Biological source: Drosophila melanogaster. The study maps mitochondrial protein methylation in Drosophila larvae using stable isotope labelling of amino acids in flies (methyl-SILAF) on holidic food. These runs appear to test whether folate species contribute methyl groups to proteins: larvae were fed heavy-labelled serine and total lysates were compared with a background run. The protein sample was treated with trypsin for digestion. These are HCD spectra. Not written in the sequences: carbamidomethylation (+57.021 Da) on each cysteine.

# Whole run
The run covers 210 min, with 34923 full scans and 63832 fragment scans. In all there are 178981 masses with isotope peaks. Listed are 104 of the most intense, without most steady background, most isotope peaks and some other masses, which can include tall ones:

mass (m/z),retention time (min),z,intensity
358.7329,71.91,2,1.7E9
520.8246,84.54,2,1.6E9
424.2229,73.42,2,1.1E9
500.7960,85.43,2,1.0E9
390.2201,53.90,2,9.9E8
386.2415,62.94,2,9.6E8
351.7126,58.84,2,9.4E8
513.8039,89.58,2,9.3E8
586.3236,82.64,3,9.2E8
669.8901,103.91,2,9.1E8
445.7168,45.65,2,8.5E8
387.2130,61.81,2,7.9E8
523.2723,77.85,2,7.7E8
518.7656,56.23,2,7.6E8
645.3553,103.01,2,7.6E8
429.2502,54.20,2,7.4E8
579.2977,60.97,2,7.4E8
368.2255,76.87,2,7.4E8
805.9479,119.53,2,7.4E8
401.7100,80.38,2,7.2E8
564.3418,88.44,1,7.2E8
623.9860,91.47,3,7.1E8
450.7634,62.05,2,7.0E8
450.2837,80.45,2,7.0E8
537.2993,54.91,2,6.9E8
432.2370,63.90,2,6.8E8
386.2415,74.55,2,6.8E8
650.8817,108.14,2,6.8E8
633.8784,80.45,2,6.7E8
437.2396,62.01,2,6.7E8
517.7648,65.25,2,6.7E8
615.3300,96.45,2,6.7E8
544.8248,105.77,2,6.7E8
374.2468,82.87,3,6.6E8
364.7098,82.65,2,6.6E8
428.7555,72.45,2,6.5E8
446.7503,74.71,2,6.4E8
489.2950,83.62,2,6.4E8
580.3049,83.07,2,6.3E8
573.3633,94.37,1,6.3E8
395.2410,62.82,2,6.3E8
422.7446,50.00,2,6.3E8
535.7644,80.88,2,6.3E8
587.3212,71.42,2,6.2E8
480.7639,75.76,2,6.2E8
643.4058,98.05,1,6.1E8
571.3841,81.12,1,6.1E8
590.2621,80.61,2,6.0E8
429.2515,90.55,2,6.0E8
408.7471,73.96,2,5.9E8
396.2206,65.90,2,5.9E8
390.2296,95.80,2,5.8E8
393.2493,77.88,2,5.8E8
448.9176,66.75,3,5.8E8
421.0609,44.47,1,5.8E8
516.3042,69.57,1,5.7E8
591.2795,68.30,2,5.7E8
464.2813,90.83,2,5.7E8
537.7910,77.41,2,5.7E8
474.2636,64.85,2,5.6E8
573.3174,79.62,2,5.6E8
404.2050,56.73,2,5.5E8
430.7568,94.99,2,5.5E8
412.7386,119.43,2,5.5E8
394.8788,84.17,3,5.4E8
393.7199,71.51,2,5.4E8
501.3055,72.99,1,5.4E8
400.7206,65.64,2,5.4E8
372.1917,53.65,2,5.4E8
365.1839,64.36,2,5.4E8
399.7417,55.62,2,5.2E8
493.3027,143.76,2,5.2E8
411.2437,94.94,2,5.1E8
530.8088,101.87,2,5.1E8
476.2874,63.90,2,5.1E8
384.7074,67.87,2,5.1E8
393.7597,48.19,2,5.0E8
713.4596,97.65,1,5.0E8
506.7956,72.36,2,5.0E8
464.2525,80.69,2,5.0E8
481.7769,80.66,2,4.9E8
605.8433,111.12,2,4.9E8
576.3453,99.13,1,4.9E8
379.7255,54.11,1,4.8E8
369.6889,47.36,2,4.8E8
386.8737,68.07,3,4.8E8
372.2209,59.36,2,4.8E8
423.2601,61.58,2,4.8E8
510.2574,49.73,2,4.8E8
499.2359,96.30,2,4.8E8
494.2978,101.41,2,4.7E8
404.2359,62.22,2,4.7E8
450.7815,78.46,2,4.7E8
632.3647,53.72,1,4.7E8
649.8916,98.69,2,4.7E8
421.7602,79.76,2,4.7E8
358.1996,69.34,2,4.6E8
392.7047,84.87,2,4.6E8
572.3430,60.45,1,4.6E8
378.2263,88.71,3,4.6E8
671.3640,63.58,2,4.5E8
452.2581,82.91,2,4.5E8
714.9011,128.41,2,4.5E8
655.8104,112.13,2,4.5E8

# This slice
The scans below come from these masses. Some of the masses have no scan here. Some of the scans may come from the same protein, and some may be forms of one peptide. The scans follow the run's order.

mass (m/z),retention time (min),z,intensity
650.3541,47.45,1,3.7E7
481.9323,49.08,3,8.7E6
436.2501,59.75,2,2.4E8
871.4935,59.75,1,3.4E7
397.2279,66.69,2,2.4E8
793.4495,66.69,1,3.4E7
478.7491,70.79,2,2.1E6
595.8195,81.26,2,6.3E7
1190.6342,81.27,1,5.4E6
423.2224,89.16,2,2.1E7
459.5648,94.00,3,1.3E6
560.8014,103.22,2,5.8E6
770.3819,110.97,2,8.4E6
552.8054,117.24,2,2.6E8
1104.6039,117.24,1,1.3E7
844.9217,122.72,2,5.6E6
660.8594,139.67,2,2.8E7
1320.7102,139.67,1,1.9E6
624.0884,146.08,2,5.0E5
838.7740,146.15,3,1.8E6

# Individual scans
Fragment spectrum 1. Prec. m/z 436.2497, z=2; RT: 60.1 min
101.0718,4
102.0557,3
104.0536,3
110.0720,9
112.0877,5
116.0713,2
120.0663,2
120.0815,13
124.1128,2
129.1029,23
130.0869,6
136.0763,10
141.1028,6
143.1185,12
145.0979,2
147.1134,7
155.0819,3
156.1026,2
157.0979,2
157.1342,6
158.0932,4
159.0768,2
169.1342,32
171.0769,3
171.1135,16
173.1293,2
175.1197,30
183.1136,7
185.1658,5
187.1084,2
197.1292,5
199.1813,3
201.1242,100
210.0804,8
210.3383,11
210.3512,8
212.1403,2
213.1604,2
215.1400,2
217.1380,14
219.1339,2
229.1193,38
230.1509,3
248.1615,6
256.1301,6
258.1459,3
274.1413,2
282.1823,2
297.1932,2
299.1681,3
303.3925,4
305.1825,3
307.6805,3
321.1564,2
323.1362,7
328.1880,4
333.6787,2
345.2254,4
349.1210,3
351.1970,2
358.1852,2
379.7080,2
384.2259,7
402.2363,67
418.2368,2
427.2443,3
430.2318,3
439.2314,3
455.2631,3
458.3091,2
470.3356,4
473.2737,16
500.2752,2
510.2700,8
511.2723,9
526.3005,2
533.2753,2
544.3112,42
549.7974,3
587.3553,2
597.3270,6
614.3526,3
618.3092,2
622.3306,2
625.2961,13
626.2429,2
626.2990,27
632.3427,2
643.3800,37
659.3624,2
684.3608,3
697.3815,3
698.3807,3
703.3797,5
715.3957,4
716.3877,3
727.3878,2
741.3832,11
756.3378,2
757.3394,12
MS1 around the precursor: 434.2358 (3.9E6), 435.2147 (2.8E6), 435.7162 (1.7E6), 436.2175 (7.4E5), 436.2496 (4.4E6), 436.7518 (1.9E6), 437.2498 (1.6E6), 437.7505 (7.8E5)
What it could be:
- DLVAAPGTK [firm, 99%]
From: Succinyl-CoA:3-ketoacid-coenzyme A transferase, mitochondrial (Scot, Q9W058)
Fragment annotation: y1-18 129.10, y1-17 130.09, int. VA-28 143.12, y1 147.11, int. PG 155.08, int. GT 159.08, int. VA 171.11, int. LV-28 185.17, a2 201.12, int. LV 213.16, b2 229.12, y2-18 230.15, y2 248.16, int. PGT 256.13, y3 305.18, b3 328.19, y4-18 384.23, y4 402.24, p-18^2 427.24, y5-18 455.26, y5 473.27, y6-18 526.30, y6 544.31, y7 643.38

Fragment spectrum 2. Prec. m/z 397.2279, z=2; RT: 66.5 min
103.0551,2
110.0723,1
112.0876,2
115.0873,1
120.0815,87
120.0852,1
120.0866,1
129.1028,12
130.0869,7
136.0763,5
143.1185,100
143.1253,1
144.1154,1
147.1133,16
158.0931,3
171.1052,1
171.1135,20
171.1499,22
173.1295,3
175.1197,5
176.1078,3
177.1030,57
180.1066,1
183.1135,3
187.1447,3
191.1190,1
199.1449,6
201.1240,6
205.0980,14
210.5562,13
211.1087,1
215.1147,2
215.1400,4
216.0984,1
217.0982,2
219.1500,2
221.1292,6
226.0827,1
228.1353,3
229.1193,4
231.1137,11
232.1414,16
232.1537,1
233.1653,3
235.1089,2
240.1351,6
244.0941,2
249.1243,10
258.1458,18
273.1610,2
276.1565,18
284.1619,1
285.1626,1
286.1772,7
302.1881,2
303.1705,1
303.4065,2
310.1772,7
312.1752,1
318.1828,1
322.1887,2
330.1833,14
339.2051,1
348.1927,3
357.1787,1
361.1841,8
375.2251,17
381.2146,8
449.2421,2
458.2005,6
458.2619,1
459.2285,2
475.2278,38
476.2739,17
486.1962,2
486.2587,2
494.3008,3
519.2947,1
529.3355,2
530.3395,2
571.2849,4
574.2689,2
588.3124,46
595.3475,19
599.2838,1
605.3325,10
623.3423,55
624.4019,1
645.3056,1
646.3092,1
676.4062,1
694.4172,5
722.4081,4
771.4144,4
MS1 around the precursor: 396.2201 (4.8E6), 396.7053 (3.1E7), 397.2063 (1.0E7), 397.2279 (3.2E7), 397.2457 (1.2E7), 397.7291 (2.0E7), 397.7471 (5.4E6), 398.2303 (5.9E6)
What it could be:
- AVFTVEK [firm, 99%]
From: Succinyl-CoA:3-ketoacid-coenzyme A transferase, mitochondrial (Scot, Q9W058)
Fragment annotation: imm(F) 120.08, y1-18 129.10, y1-17 130.09, a2 143.12, y1 147.11, b2 171.11, int. TV-28 173.13, int. TV-18 183.11, int. TV 201.12, int. VE-18 211.11, int. FT-28 221.13, int. VE 229.12, int. FT-18 231.11, int. FT 249.12, y2-18 258.15, y2 276.16, y5-18^2 303.17, y5^2 312.18, b3 318.18, int. VFT-18 330.18, int. VFT 348.19, y3 375.23, y4-18 458.26, y4 476.27, y5-18 605.33, y5 623.34, y6 722.41

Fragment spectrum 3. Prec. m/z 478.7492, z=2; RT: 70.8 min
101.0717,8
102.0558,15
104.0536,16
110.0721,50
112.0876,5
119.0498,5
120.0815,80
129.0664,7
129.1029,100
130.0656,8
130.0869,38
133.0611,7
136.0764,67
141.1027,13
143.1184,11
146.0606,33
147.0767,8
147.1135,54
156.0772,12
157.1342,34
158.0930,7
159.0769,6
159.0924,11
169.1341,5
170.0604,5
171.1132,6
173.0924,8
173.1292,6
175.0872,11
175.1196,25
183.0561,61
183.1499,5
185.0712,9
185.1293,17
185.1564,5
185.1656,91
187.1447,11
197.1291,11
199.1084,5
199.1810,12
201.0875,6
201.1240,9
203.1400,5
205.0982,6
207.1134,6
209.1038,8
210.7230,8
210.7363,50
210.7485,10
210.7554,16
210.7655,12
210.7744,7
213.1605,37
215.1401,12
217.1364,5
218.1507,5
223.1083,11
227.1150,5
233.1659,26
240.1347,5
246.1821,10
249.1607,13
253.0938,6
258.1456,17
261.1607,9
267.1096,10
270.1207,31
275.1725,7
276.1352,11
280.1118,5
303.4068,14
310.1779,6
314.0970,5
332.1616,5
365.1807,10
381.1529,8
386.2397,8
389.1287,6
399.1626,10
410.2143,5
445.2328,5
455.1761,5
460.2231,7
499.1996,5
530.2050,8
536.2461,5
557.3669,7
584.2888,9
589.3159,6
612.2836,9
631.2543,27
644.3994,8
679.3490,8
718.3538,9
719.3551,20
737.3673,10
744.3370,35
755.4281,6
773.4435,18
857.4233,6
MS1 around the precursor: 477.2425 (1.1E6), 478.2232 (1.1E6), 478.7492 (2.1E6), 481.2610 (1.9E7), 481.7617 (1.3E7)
What it could be:
- VIITMEHN [good, 95%]
From: Succinyl-CoA:3-ketoacid-coenzyme A transferase, mitochondrial (Scot, Q9W058)
Fragment annotation: imm(E) 102.06, imm(M) 104.05, imm(H) 110.07, y1 133.06, a2 185.17, b2 213.16, y2-17 253.09, y2 270.12, y3-18 381.15, y3 399.16, int. TMEH 499.20, y4 530.21, y5 631.25, y6 744.34, y7 857.42

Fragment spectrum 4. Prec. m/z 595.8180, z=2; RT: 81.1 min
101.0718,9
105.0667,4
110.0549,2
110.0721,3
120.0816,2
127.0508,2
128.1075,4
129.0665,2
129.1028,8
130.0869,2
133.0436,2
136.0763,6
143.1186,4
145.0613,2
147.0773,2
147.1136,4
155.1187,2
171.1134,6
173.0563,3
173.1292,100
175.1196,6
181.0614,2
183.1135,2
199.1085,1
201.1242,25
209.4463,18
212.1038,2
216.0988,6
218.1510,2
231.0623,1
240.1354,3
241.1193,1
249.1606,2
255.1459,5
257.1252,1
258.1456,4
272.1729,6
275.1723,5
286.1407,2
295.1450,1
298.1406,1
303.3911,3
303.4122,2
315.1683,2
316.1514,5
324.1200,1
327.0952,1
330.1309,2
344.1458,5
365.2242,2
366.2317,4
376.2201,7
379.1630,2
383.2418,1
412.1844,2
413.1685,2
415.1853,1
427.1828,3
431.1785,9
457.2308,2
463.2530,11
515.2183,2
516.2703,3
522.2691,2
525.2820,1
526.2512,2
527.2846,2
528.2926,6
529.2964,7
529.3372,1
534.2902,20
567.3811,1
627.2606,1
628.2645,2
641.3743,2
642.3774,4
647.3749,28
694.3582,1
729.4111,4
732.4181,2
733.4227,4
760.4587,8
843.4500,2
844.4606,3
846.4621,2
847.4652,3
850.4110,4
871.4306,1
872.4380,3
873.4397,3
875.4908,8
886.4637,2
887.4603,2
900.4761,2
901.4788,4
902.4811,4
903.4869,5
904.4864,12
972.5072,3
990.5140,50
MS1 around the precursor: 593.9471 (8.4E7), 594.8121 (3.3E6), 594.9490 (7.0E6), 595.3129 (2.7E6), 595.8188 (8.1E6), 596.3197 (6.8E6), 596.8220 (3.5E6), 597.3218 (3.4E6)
What it could be:
- TVDDIIASTGAK [firm, 99%]
From: Succinyl-CoA:3-ketoacid-coenzyme A transferase, mitochondrial (Scot, Q9W058)
Fragment annotation: int. GA-28 101.07, int. GA 129.07, y1-18 129.10, y1-17 130.09, y1 147.11, a2 173.13, b2-18 183.11, b2 201.12, y2 218.15, int. DD 231.06, y3-17 258.15, y3 275.17, b3-18 298.14, b3 316.15, int. VDD 330.13, int. DDI 344.15, y4 376.22, b4-18 413.17, b4 431.18, int. DDII 457.23, y5 463.25, b5-18 526.25, y6 534.29, y7 647.37, y8 760.46, y9 875.49, y10-18 972.51, y10 990.51

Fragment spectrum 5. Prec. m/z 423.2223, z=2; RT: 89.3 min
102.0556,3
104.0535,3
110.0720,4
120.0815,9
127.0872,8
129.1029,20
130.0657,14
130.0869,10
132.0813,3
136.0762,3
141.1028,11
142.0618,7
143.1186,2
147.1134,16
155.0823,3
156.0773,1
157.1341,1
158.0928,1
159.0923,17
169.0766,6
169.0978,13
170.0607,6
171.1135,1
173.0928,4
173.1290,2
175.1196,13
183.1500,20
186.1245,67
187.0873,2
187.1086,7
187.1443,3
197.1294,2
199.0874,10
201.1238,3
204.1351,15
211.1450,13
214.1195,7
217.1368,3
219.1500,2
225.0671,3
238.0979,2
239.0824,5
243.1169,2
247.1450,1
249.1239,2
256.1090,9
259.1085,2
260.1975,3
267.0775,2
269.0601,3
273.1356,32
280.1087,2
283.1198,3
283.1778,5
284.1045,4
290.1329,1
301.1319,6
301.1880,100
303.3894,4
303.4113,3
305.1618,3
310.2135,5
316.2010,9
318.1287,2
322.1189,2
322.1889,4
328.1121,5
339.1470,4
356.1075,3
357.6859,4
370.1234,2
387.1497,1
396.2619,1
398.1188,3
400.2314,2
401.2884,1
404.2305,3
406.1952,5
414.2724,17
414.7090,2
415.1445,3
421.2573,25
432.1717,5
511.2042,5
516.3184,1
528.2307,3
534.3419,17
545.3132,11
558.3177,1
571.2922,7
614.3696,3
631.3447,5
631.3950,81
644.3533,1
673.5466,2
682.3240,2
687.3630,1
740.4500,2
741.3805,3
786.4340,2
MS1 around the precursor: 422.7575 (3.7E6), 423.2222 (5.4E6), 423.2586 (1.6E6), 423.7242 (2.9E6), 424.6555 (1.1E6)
What it could be:
- NWMIPGK [firm, 98%]
From: Succinyl-CoA:3-ketoacid-coenzyme A transferase, mitochondrial (Scot, Q9W058)
Fragment annotation: imm(M) 104.05, y1-18 129.10, y1-17 130.09, y1 147.11, imm(W) 159.09, y2-18 186.12, y2-17 187.11, y2 204.14, a2 273.14, b2-18 283.12, y3-18 283.18, b2-17 284.10, b2 301.13, y3 301.19, y6-17^2 357.69, y4-18 396.26, y4 414.27, p-17^2 414.71, b3-17 415.14, b3 432.17, b4-17 528.23, y5 545.31

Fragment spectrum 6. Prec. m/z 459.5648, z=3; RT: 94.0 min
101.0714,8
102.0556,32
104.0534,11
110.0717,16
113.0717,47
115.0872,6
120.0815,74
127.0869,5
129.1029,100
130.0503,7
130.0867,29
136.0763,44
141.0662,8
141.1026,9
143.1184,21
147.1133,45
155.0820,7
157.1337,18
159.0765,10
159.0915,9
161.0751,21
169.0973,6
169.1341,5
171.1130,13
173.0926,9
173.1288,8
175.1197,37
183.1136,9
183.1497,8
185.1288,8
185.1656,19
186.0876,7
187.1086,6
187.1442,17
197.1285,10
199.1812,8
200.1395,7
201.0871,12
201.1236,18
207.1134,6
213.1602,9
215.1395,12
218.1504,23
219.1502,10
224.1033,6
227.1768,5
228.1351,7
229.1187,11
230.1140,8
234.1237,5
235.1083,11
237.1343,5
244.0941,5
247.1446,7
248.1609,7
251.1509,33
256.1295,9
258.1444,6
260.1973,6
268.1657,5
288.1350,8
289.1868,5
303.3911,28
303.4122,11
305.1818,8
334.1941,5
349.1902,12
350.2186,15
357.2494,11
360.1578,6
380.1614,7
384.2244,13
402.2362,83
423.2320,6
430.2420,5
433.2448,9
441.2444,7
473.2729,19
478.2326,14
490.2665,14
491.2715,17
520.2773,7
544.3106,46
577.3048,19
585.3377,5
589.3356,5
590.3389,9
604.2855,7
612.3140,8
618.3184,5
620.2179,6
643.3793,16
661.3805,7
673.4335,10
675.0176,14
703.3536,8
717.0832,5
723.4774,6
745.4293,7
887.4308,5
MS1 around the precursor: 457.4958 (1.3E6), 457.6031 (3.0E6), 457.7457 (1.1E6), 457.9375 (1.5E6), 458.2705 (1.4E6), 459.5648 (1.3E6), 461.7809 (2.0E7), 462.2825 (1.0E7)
What it could be:
- GMGGAMDLVAAPGTK via the M+1 peak [firm, 99%]
From: Succinyl-CoA:3-ketoacid-coenzyme A transferase, mitochondrial (Scot, Q9W058)
Fragment annotation: imm(M) 104.05, y1-18 129.10, y1-17 130.09, y1 147.11, a2 161.08, int. GGA 186.09, y5-18^2 228.14, y2 248.16, int. PGT 256.13, y3 305.18, int. MDL 360.16, y4-18 384.22, y4 402.24, y5 473.27, y6 544.31, b7 620.22, y7 643.38

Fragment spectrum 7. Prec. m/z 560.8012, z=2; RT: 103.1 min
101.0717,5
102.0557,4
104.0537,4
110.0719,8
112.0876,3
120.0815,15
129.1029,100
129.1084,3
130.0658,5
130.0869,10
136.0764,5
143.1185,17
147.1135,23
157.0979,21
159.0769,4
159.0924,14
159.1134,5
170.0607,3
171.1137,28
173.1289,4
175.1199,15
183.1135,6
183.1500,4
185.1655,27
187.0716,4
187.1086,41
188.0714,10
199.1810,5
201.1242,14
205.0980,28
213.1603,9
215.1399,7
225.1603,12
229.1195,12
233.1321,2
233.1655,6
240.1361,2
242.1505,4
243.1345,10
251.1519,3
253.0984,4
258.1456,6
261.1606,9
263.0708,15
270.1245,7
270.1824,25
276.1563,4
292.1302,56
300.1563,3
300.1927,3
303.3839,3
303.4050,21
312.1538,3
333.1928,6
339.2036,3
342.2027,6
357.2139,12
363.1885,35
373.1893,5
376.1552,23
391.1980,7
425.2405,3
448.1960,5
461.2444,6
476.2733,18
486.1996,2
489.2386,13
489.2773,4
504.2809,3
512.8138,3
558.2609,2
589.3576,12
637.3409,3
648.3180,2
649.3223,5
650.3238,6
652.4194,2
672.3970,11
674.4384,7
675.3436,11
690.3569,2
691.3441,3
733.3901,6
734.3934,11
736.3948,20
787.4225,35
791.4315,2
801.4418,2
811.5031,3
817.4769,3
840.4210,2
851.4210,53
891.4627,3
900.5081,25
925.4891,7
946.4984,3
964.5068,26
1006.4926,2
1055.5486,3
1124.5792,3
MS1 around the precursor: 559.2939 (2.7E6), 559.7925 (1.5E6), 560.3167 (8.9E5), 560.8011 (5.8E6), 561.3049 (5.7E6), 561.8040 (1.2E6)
What it could be:
- GVIDM(+15.99)IISEK [firm, 99%]
From: Succinyl-CoA:3-ketoacid-coenzyme A transferase, mitochondrial (Scot, Q9W058)
Fragment annotation: imm(E) 102.06, imm(M) 104.05, a2 129.10, y1-17 130.09, y1 147.11, b2 157.10, y2-18 258.15, b3 270.18, y2 276.16, y3 363.19, int. IDM(+15.99) 376.16, int. M(+15.99)IIS 461.24, y4 476.27, int. IDM(+15.99)I 489.24, y5 589.36, y6-64 672.40, y6 736.39, y7-64 787.42, y7 851.42, y8-64 900.51, y8-18 946.50, y8 964.51

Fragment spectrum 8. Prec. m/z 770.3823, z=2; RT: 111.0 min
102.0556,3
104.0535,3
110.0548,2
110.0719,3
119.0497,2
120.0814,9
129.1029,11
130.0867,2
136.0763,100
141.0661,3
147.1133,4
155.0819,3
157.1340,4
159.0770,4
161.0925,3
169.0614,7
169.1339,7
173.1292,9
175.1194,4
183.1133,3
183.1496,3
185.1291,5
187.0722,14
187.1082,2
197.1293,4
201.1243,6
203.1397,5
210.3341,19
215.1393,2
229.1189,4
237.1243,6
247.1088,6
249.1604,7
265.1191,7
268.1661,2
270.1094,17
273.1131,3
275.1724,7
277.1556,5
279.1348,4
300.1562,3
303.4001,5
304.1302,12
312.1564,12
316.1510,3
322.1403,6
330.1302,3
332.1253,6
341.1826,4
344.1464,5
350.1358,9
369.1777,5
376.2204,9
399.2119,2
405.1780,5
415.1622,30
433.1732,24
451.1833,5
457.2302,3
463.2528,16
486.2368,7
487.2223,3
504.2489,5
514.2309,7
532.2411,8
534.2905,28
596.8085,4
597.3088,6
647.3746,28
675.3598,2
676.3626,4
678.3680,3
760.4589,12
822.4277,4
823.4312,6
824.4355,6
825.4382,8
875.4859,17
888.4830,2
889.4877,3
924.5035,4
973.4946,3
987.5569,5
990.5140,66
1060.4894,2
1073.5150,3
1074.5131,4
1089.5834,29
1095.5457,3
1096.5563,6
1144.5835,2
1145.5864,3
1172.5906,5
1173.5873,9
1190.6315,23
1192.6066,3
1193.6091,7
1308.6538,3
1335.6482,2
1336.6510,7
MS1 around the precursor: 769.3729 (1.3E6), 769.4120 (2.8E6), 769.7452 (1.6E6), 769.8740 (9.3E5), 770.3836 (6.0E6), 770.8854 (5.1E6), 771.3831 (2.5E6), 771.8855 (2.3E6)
Compared with scan 4, the neutral mass is about 349.13 Da heavier. Recurring here: scan 4's y3, y4, y5, y6, y7, y8, y9 and y10.
What it could be:
- EGYTVDDIIASTGAK [firm, 99%]
From: Succinyl-CoA:3-ketoacid-coenzyme A transferase, mitochondrial (Scot, Q9W058)
Fragment annotation: a1 102.06, y1-18 129.10, y1-17 130.09, imm(Y) 136.08, y1 147.11, int. IA-28 157.13, a2 159.08, b2-18 169.06, int. IA 185.13, b2 187.07, y2-17 201.12, int. DI 229.12, int. YT-28 237.12, int. YT-18 247.11, int. YT 265.12, y3 275.17, int. TVD 316.15, a3 322.14, int. VDD 330.13, b3-18 332.13, int. DDI 344.15, b3 350.14, y4 376.22, b4-18 433.17, b4 451.18, int. DDII 457.23, y5 463.25, b5-18 532.24, y6 534.29, y7 647.37, y8 760.46, y9 875.49, y10-17 973.49, y10 990.51, y11 1089.58, y12 1190.63

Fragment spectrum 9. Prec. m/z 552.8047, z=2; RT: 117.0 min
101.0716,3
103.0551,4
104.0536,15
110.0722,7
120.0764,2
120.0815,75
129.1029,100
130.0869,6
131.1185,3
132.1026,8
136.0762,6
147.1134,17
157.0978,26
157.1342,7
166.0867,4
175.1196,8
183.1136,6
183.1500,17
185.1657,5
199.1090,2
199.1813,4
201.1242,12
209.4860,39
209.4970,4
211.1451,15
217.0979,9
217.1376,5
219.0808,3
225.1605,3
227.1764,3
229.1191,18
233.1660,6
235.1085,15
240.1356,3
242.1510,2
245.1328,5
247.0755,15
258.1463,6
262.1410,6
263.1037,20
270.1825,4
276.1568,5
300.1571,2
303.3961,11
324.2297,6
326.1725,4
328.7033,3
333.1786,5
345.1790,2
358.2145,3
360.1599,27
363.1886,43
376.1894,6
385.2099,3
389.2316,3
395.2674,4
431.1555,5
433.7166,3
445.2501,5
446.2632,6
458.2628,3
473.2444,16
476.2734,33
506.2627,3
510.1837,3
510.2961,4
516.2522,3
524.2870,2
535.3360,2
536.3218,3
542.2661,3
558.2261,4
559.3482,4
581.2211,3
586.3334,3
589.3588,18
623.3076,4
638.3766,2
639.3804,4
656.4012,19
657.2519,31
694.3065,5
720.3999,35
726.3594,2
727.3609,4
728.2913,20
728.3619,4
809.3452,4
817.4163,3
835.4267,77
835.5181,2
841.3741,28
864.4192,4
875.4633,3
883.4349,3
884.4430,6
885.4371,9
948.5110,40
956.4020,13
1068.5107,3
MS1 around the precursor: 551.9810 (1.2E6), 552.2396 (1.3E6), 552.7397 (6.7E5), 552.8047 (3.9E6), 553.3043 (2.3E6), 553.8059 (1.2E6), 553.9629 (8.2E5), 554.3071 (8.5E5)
Relative to scan 7, this peptide measures about 15.99 Da lighter. The peaks in common include scan 7's b2, b3, y1, y2, y3, y4 and y5. Shifted by that mass: that scan's y6 to 720.40, y7 to 835.43, y8 to 948.51.
What it could be:
- GVIDMIISEK [firm, 99%]
From: Succinyl-CoA:3-ketoacid-coenzyme A transferase, mitochondrial (Scot, Q9W058)
Fragment annotation: imm(M) 104.05, a2 129.10, y1-17 130.09, y1 147.11, b2 157.10, int. IS-18 183.11, int. II-28 199.18, int. IS 201.12, int. MI-28 217.14, int. DM-28 219.08, int. II 227.18, int. ID 229.12, int. MI 245.13, int. DM 247.08, y2-18 258.15, b3 270.18, y2 276.16, y3-18 345.18, int. MII 358.21, int. IDM 360.16, y3 363.19, b4 385.21, int. MIIS 445.25, y4-18 458.26, int. IDMI 473.24, y4 476.27, b5 516.25, y5 589.36, y6 720.40, y7-18 817.42, y7 835.43, y8 948.51

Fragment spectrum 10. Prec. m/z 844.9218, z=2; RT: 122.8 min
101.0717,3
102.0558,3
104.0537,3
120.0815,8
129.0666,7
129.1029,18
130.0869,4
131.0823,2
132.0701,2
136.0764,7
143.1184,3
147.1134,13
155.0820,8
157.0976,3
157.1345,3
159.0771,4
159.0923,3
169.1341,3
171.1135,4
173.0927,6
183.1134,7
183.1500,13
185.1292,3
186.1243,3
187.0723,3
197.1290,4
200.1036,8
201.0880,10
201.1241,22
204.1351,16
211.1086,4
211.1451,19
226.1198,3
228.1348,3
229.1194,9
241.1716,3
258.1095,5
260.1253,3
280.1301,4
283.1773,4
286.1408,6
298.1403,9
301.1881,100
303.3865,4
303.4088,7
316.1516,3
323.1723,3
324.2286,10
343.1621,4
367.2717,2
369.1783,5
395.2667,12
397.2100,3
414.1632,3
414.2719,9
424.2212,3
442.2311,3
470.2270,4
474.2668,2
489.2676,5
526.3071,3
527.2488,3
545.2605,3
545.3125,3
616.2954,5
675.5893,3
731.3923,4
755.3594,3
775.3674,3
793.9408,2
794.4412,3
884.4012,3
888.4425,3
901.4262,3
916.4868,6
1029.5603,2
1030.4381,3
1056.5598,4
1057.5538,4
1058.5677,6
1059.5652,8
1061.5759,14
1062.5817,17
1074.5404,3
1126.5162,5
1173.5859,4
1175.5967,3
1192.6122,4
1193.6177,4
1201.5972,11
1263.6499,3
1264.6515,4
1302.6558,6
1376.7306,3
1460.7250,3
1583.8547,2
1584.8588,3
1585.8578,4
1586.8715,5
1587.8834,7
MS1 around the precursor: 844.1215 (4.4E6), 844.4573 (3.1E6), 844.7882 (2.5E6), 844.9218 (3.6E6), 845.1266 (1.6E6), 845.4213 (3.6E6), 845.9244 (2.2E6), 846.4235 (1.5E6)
Compared with scan 5, this peptide measures about 843.40 Da heavier. Recurring here: scan 5's y1, y2, y3, y4 and y5.
What it could be:
- EVSATGDLANWMIPGK [firm, 99%]
From: Succinyl-CoA:3-ketoacid-coenzyme A transferase, mitochondrial (Scot, Q9W058)
Fragment annotation: a1 102.06, imm(M) 104.05, y1-18 129.10, y1-17 130.09, int. SA-28 131.08, y1 147.11, int. PG 155.08, int. LA-28 157.13, int. SA 159.08, imm(W) 159.09, int. AT 173.09, int. IP-28 183.15, int. LA 185.13, y2-18 186.12, a2 201.12, y2 204.14, b2-18 211.11, int. IP 211.15, b2 229.12, int. SAT 260.13, y3-18 283.18, int. GDL 286.14, b3-18 298.14, y3 301.19, b3 316.15, b4-18 369.18, y4 414.27, b5-18 470.23, b6-18 527.25, b6 545.26, y5 545.31, y6 731.39, b8-18 755.36, y9 1029.56, b11-18 1126.52, y11 1201.60, y12 1302.66, y14 1460.73

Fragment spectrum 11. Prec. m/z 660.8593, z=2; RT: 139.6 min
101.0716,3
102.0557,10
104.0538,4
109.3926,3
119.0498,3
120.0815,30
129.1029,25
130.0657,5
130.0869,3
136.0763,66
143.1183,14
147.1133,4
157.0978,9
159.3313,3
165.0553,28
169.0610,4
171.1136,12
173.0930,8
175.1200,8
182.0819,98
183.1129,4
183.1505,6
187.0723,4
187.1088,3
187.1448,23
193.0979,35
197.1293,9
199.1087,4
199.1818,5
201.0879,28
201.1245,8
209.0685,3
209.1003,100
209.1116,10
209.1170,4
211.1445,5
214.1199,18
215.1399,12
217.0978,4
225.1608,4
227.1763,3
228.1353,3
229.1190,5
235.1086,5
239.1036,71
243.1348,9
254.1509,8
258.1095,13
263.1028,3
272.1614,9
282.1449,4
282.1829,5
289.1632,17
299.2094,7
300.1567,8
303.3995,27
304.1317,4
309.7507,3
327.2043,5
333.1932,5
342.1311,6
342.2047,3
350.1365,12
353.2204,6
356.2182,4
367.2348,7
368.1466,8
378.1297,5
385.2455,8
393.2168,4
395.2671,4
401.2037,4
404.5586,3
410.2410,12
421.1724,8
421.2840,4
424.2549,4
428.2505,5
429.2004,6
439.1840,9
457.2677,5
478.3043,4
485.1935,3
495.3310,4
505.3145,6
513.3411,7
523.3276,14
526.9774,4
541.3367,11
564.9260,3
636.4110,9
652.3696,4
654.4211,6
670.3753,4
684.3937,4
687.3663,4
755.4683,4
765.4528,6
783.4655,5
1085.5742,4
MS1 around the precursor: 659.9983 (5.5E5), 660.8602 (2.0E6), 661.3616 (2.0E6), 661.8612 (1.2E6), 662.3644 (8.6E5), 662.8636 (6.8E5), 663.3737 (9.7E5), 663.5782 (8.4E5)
What it could be:
- GVGLTLIEVAEGY [firm, 99%]
From: Succinyl-CoA:3-ketoacid-coenzyme A transferase, mitochondrial (Scot, Q9W058)
Fragment annotation: imm(E) 102.06, a2 129.10, imm(Y) 136.08, b2 157.10, y1 182.08, b3 214.12, y2 239.10, int. GLT-18 254.15, int. AEG 258.11, int. GLT 272.16, int. EVA-18 282.14, a4 299.21, int. EVA 300.16, b4 327.20, int. IEV 342.20, y3-18 350.14, int. LIE 356.22, y3 368.15, int. GLTL 385.25, b5-18 410.24, y4-18 421.17, b5 428.25, int. EVAE 429.20, y4 439.18, int. TLIE 457.27, a6 513.34, b6-18 523.33, b6 541.34, b7-18 636.41, b7 654.42, a8 755.47, b8-18 765.45, b8 783.47

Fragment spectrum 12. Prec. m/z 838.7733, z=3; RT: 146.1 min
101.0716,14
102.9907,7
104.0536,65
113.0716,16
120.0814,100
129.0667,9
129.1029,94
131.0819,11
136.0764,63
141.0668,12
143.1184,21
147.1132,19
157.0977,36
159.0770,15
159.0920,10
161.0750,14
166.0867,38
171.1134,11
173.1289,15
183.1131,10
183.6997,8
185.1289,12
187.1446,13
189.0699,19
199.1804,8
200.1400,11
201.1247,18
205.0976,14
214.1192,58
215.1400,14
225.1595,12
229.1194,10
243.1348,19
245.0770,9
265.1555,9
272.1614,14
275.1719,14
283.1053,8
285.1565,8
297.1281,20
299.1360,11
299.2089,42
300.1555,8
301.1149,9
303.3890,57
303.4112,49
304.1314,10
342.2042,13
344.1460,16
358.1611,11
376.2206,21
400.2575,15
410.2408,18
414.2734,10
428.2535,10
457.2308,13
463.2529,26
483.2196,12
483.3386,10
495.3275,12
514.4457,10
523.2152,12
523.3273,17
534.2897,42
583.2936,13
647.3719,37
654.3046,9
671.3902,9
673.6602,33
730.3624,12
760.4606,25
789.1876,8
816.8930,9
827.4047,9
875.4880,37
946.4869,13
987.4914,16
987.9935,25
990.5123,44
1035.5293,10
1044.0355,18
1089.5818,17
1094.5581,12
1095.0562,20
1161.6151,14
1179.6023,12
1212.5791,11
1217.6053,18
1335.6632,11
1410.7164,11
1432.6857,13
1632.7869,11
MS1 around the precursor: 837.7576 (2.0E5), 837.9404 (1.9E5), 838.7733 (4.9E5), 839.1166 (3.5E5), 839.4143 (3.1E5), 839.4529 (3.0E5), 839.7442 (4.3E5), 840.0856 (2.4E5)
Compared with scan 8, this peptide measures about 974.55 Da heavier. Recurring here: that scan's y4, y5, y6, y7, y8, y9, y10 and y11. Moved by the same mass: that scan's b2 to 1161.62 (b12 here).
What it could be:
- GVGLTLIEVAEGYTVDDIIASTGAK plus a sodium ion in place of a proton (+21.982 Da), site not determined [good, 90%]
From: Succinyl-CoA:3-ketoacid-coenzyme A transferase, mitochondrial (Scot, Q9W058)
Fragment annotation: a2 129.10, imm(Y) 136.08, y1 147.11, b2 157.10, y2-18 200.14, y2-17 201.12, b3 214.12, int. GLT 272.16, y3 275.17, int. EVA 300.16, int. IEV 342.20, int. DDI 344.15, y4 376.22, a5 400.26, b5-18 410.24, b5 428.25, int. DDII 457.23, y5 463.25, b6-18 523.33, y6 534.29, y7 647.37, y8 760.46, y16^2 816.89, y9 875.49, y19^2 987.49, y19^2 isotope 987.99, y10 990.51, y20-17^2 1035.53, y20^2 1044.04, y11 1089.58, y21^2 1094.56, y21^2 isotope 1095.06, b12 1161.62, y23^2 1179.60, y14 1410.72, y16 1632.79

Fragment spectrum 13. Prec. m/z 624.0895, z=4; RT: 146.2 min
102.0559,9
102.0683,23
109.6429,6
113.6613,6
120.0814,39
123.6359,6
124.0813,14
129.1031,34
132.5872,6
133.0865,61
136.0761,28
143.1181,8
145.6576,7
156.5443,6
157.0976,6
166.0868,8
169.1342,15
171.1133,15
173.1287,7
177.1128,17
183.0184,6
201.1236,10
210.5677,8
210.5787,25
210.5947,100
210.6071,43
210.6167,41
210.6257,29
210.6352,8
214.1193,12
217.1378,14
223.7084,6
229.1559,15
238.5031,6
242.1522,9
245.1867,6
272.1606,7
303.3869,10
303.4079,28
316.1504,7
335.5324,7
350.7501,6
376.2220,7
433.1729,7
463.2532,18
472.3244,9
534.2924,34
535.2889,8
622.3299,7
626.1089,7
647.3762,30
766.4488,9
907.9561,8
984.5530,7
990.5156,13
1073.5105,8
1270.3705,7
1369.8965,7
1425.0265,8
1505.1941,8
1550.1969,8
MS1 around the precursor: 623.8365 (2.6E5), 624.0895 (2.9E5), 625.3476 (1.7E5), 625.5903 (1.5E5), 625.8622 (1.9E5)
What it could be:
- GVGLTLIEVAEGYTVDDIIASTGAK via the M+1 peak [good, 90%]
From: Succinyl-CoA:3-ketoacid-coenzyme A transferase, mitochondrial (Scot, Q9W058)
Fragment annotation: imm(E) 102.06, a2 129.10, imm(Y) 136.08, b2 157.10, y2-17 201.12, b3 214.12, int. GLT 272.16, int. TVD 316.15, y4 376.22, y5 463.25, y6 534.29, y7 647.38, y10 990.52

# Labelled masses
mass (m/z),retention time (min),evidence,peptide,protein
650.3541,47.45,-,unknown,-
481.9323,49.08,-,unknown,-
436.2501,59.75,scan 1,DLVAAPGTK,Scot
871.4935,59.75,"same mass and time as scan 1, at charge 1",DLVAAPGTK,Scot
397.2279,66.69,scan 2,AVFTVEK,Scot
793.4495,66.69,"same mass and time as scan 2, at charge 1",AVFTVEK,Scot
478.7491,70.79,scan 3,VIITMEHN,Scot
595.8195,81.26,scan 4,TVDDIIASTGAK,Scot
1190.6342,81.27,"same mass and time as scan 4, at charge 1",TVDDIIASTGAK,Scot
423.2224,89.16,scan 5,NWMIPGK,Scot
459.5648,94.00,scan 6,GMGGAMDLVAAPGTK via the M+1 peak,Scot
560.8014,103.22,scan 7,GVIDM(+15.99)IISEK,Scot
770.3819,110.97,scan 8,EGYTVDDIIASTGAK,Scot
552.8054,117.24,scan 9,GVIDMIISEK,Scot
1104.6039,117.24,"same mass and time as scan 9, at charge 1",GVIDMIISEK,Scot
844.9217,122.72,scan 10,EVSATGDLANWMIPGK,Scot
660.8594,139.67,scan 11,GVGLTLIEVAEGY,Scot
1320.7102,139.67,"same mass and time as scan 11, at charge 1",GVGLTLIEVAEGY,Scot
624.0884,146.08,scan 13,GVGLTLIEVAEGYTVDDIIASTGAK via the M+1 peak,Scot
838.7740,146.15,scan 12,"GVGLTLIEVAEGYTVDDIIASTGAK plus a sodium ion in place of a proton (+21.982 Da), site not determined",Scot

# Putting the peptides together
- Scans 1, 2, 3, 4, 5, 6, 7, 8, 9, 10, 11, 12 and 13: 11 peptides of Succinyl-CoA:3-ketoacid-coenzyme A transferase, mitochondrial (Scot, Q9W058). These scans cover residues 399-414, 418-440 and 460-501 of its 516 residues.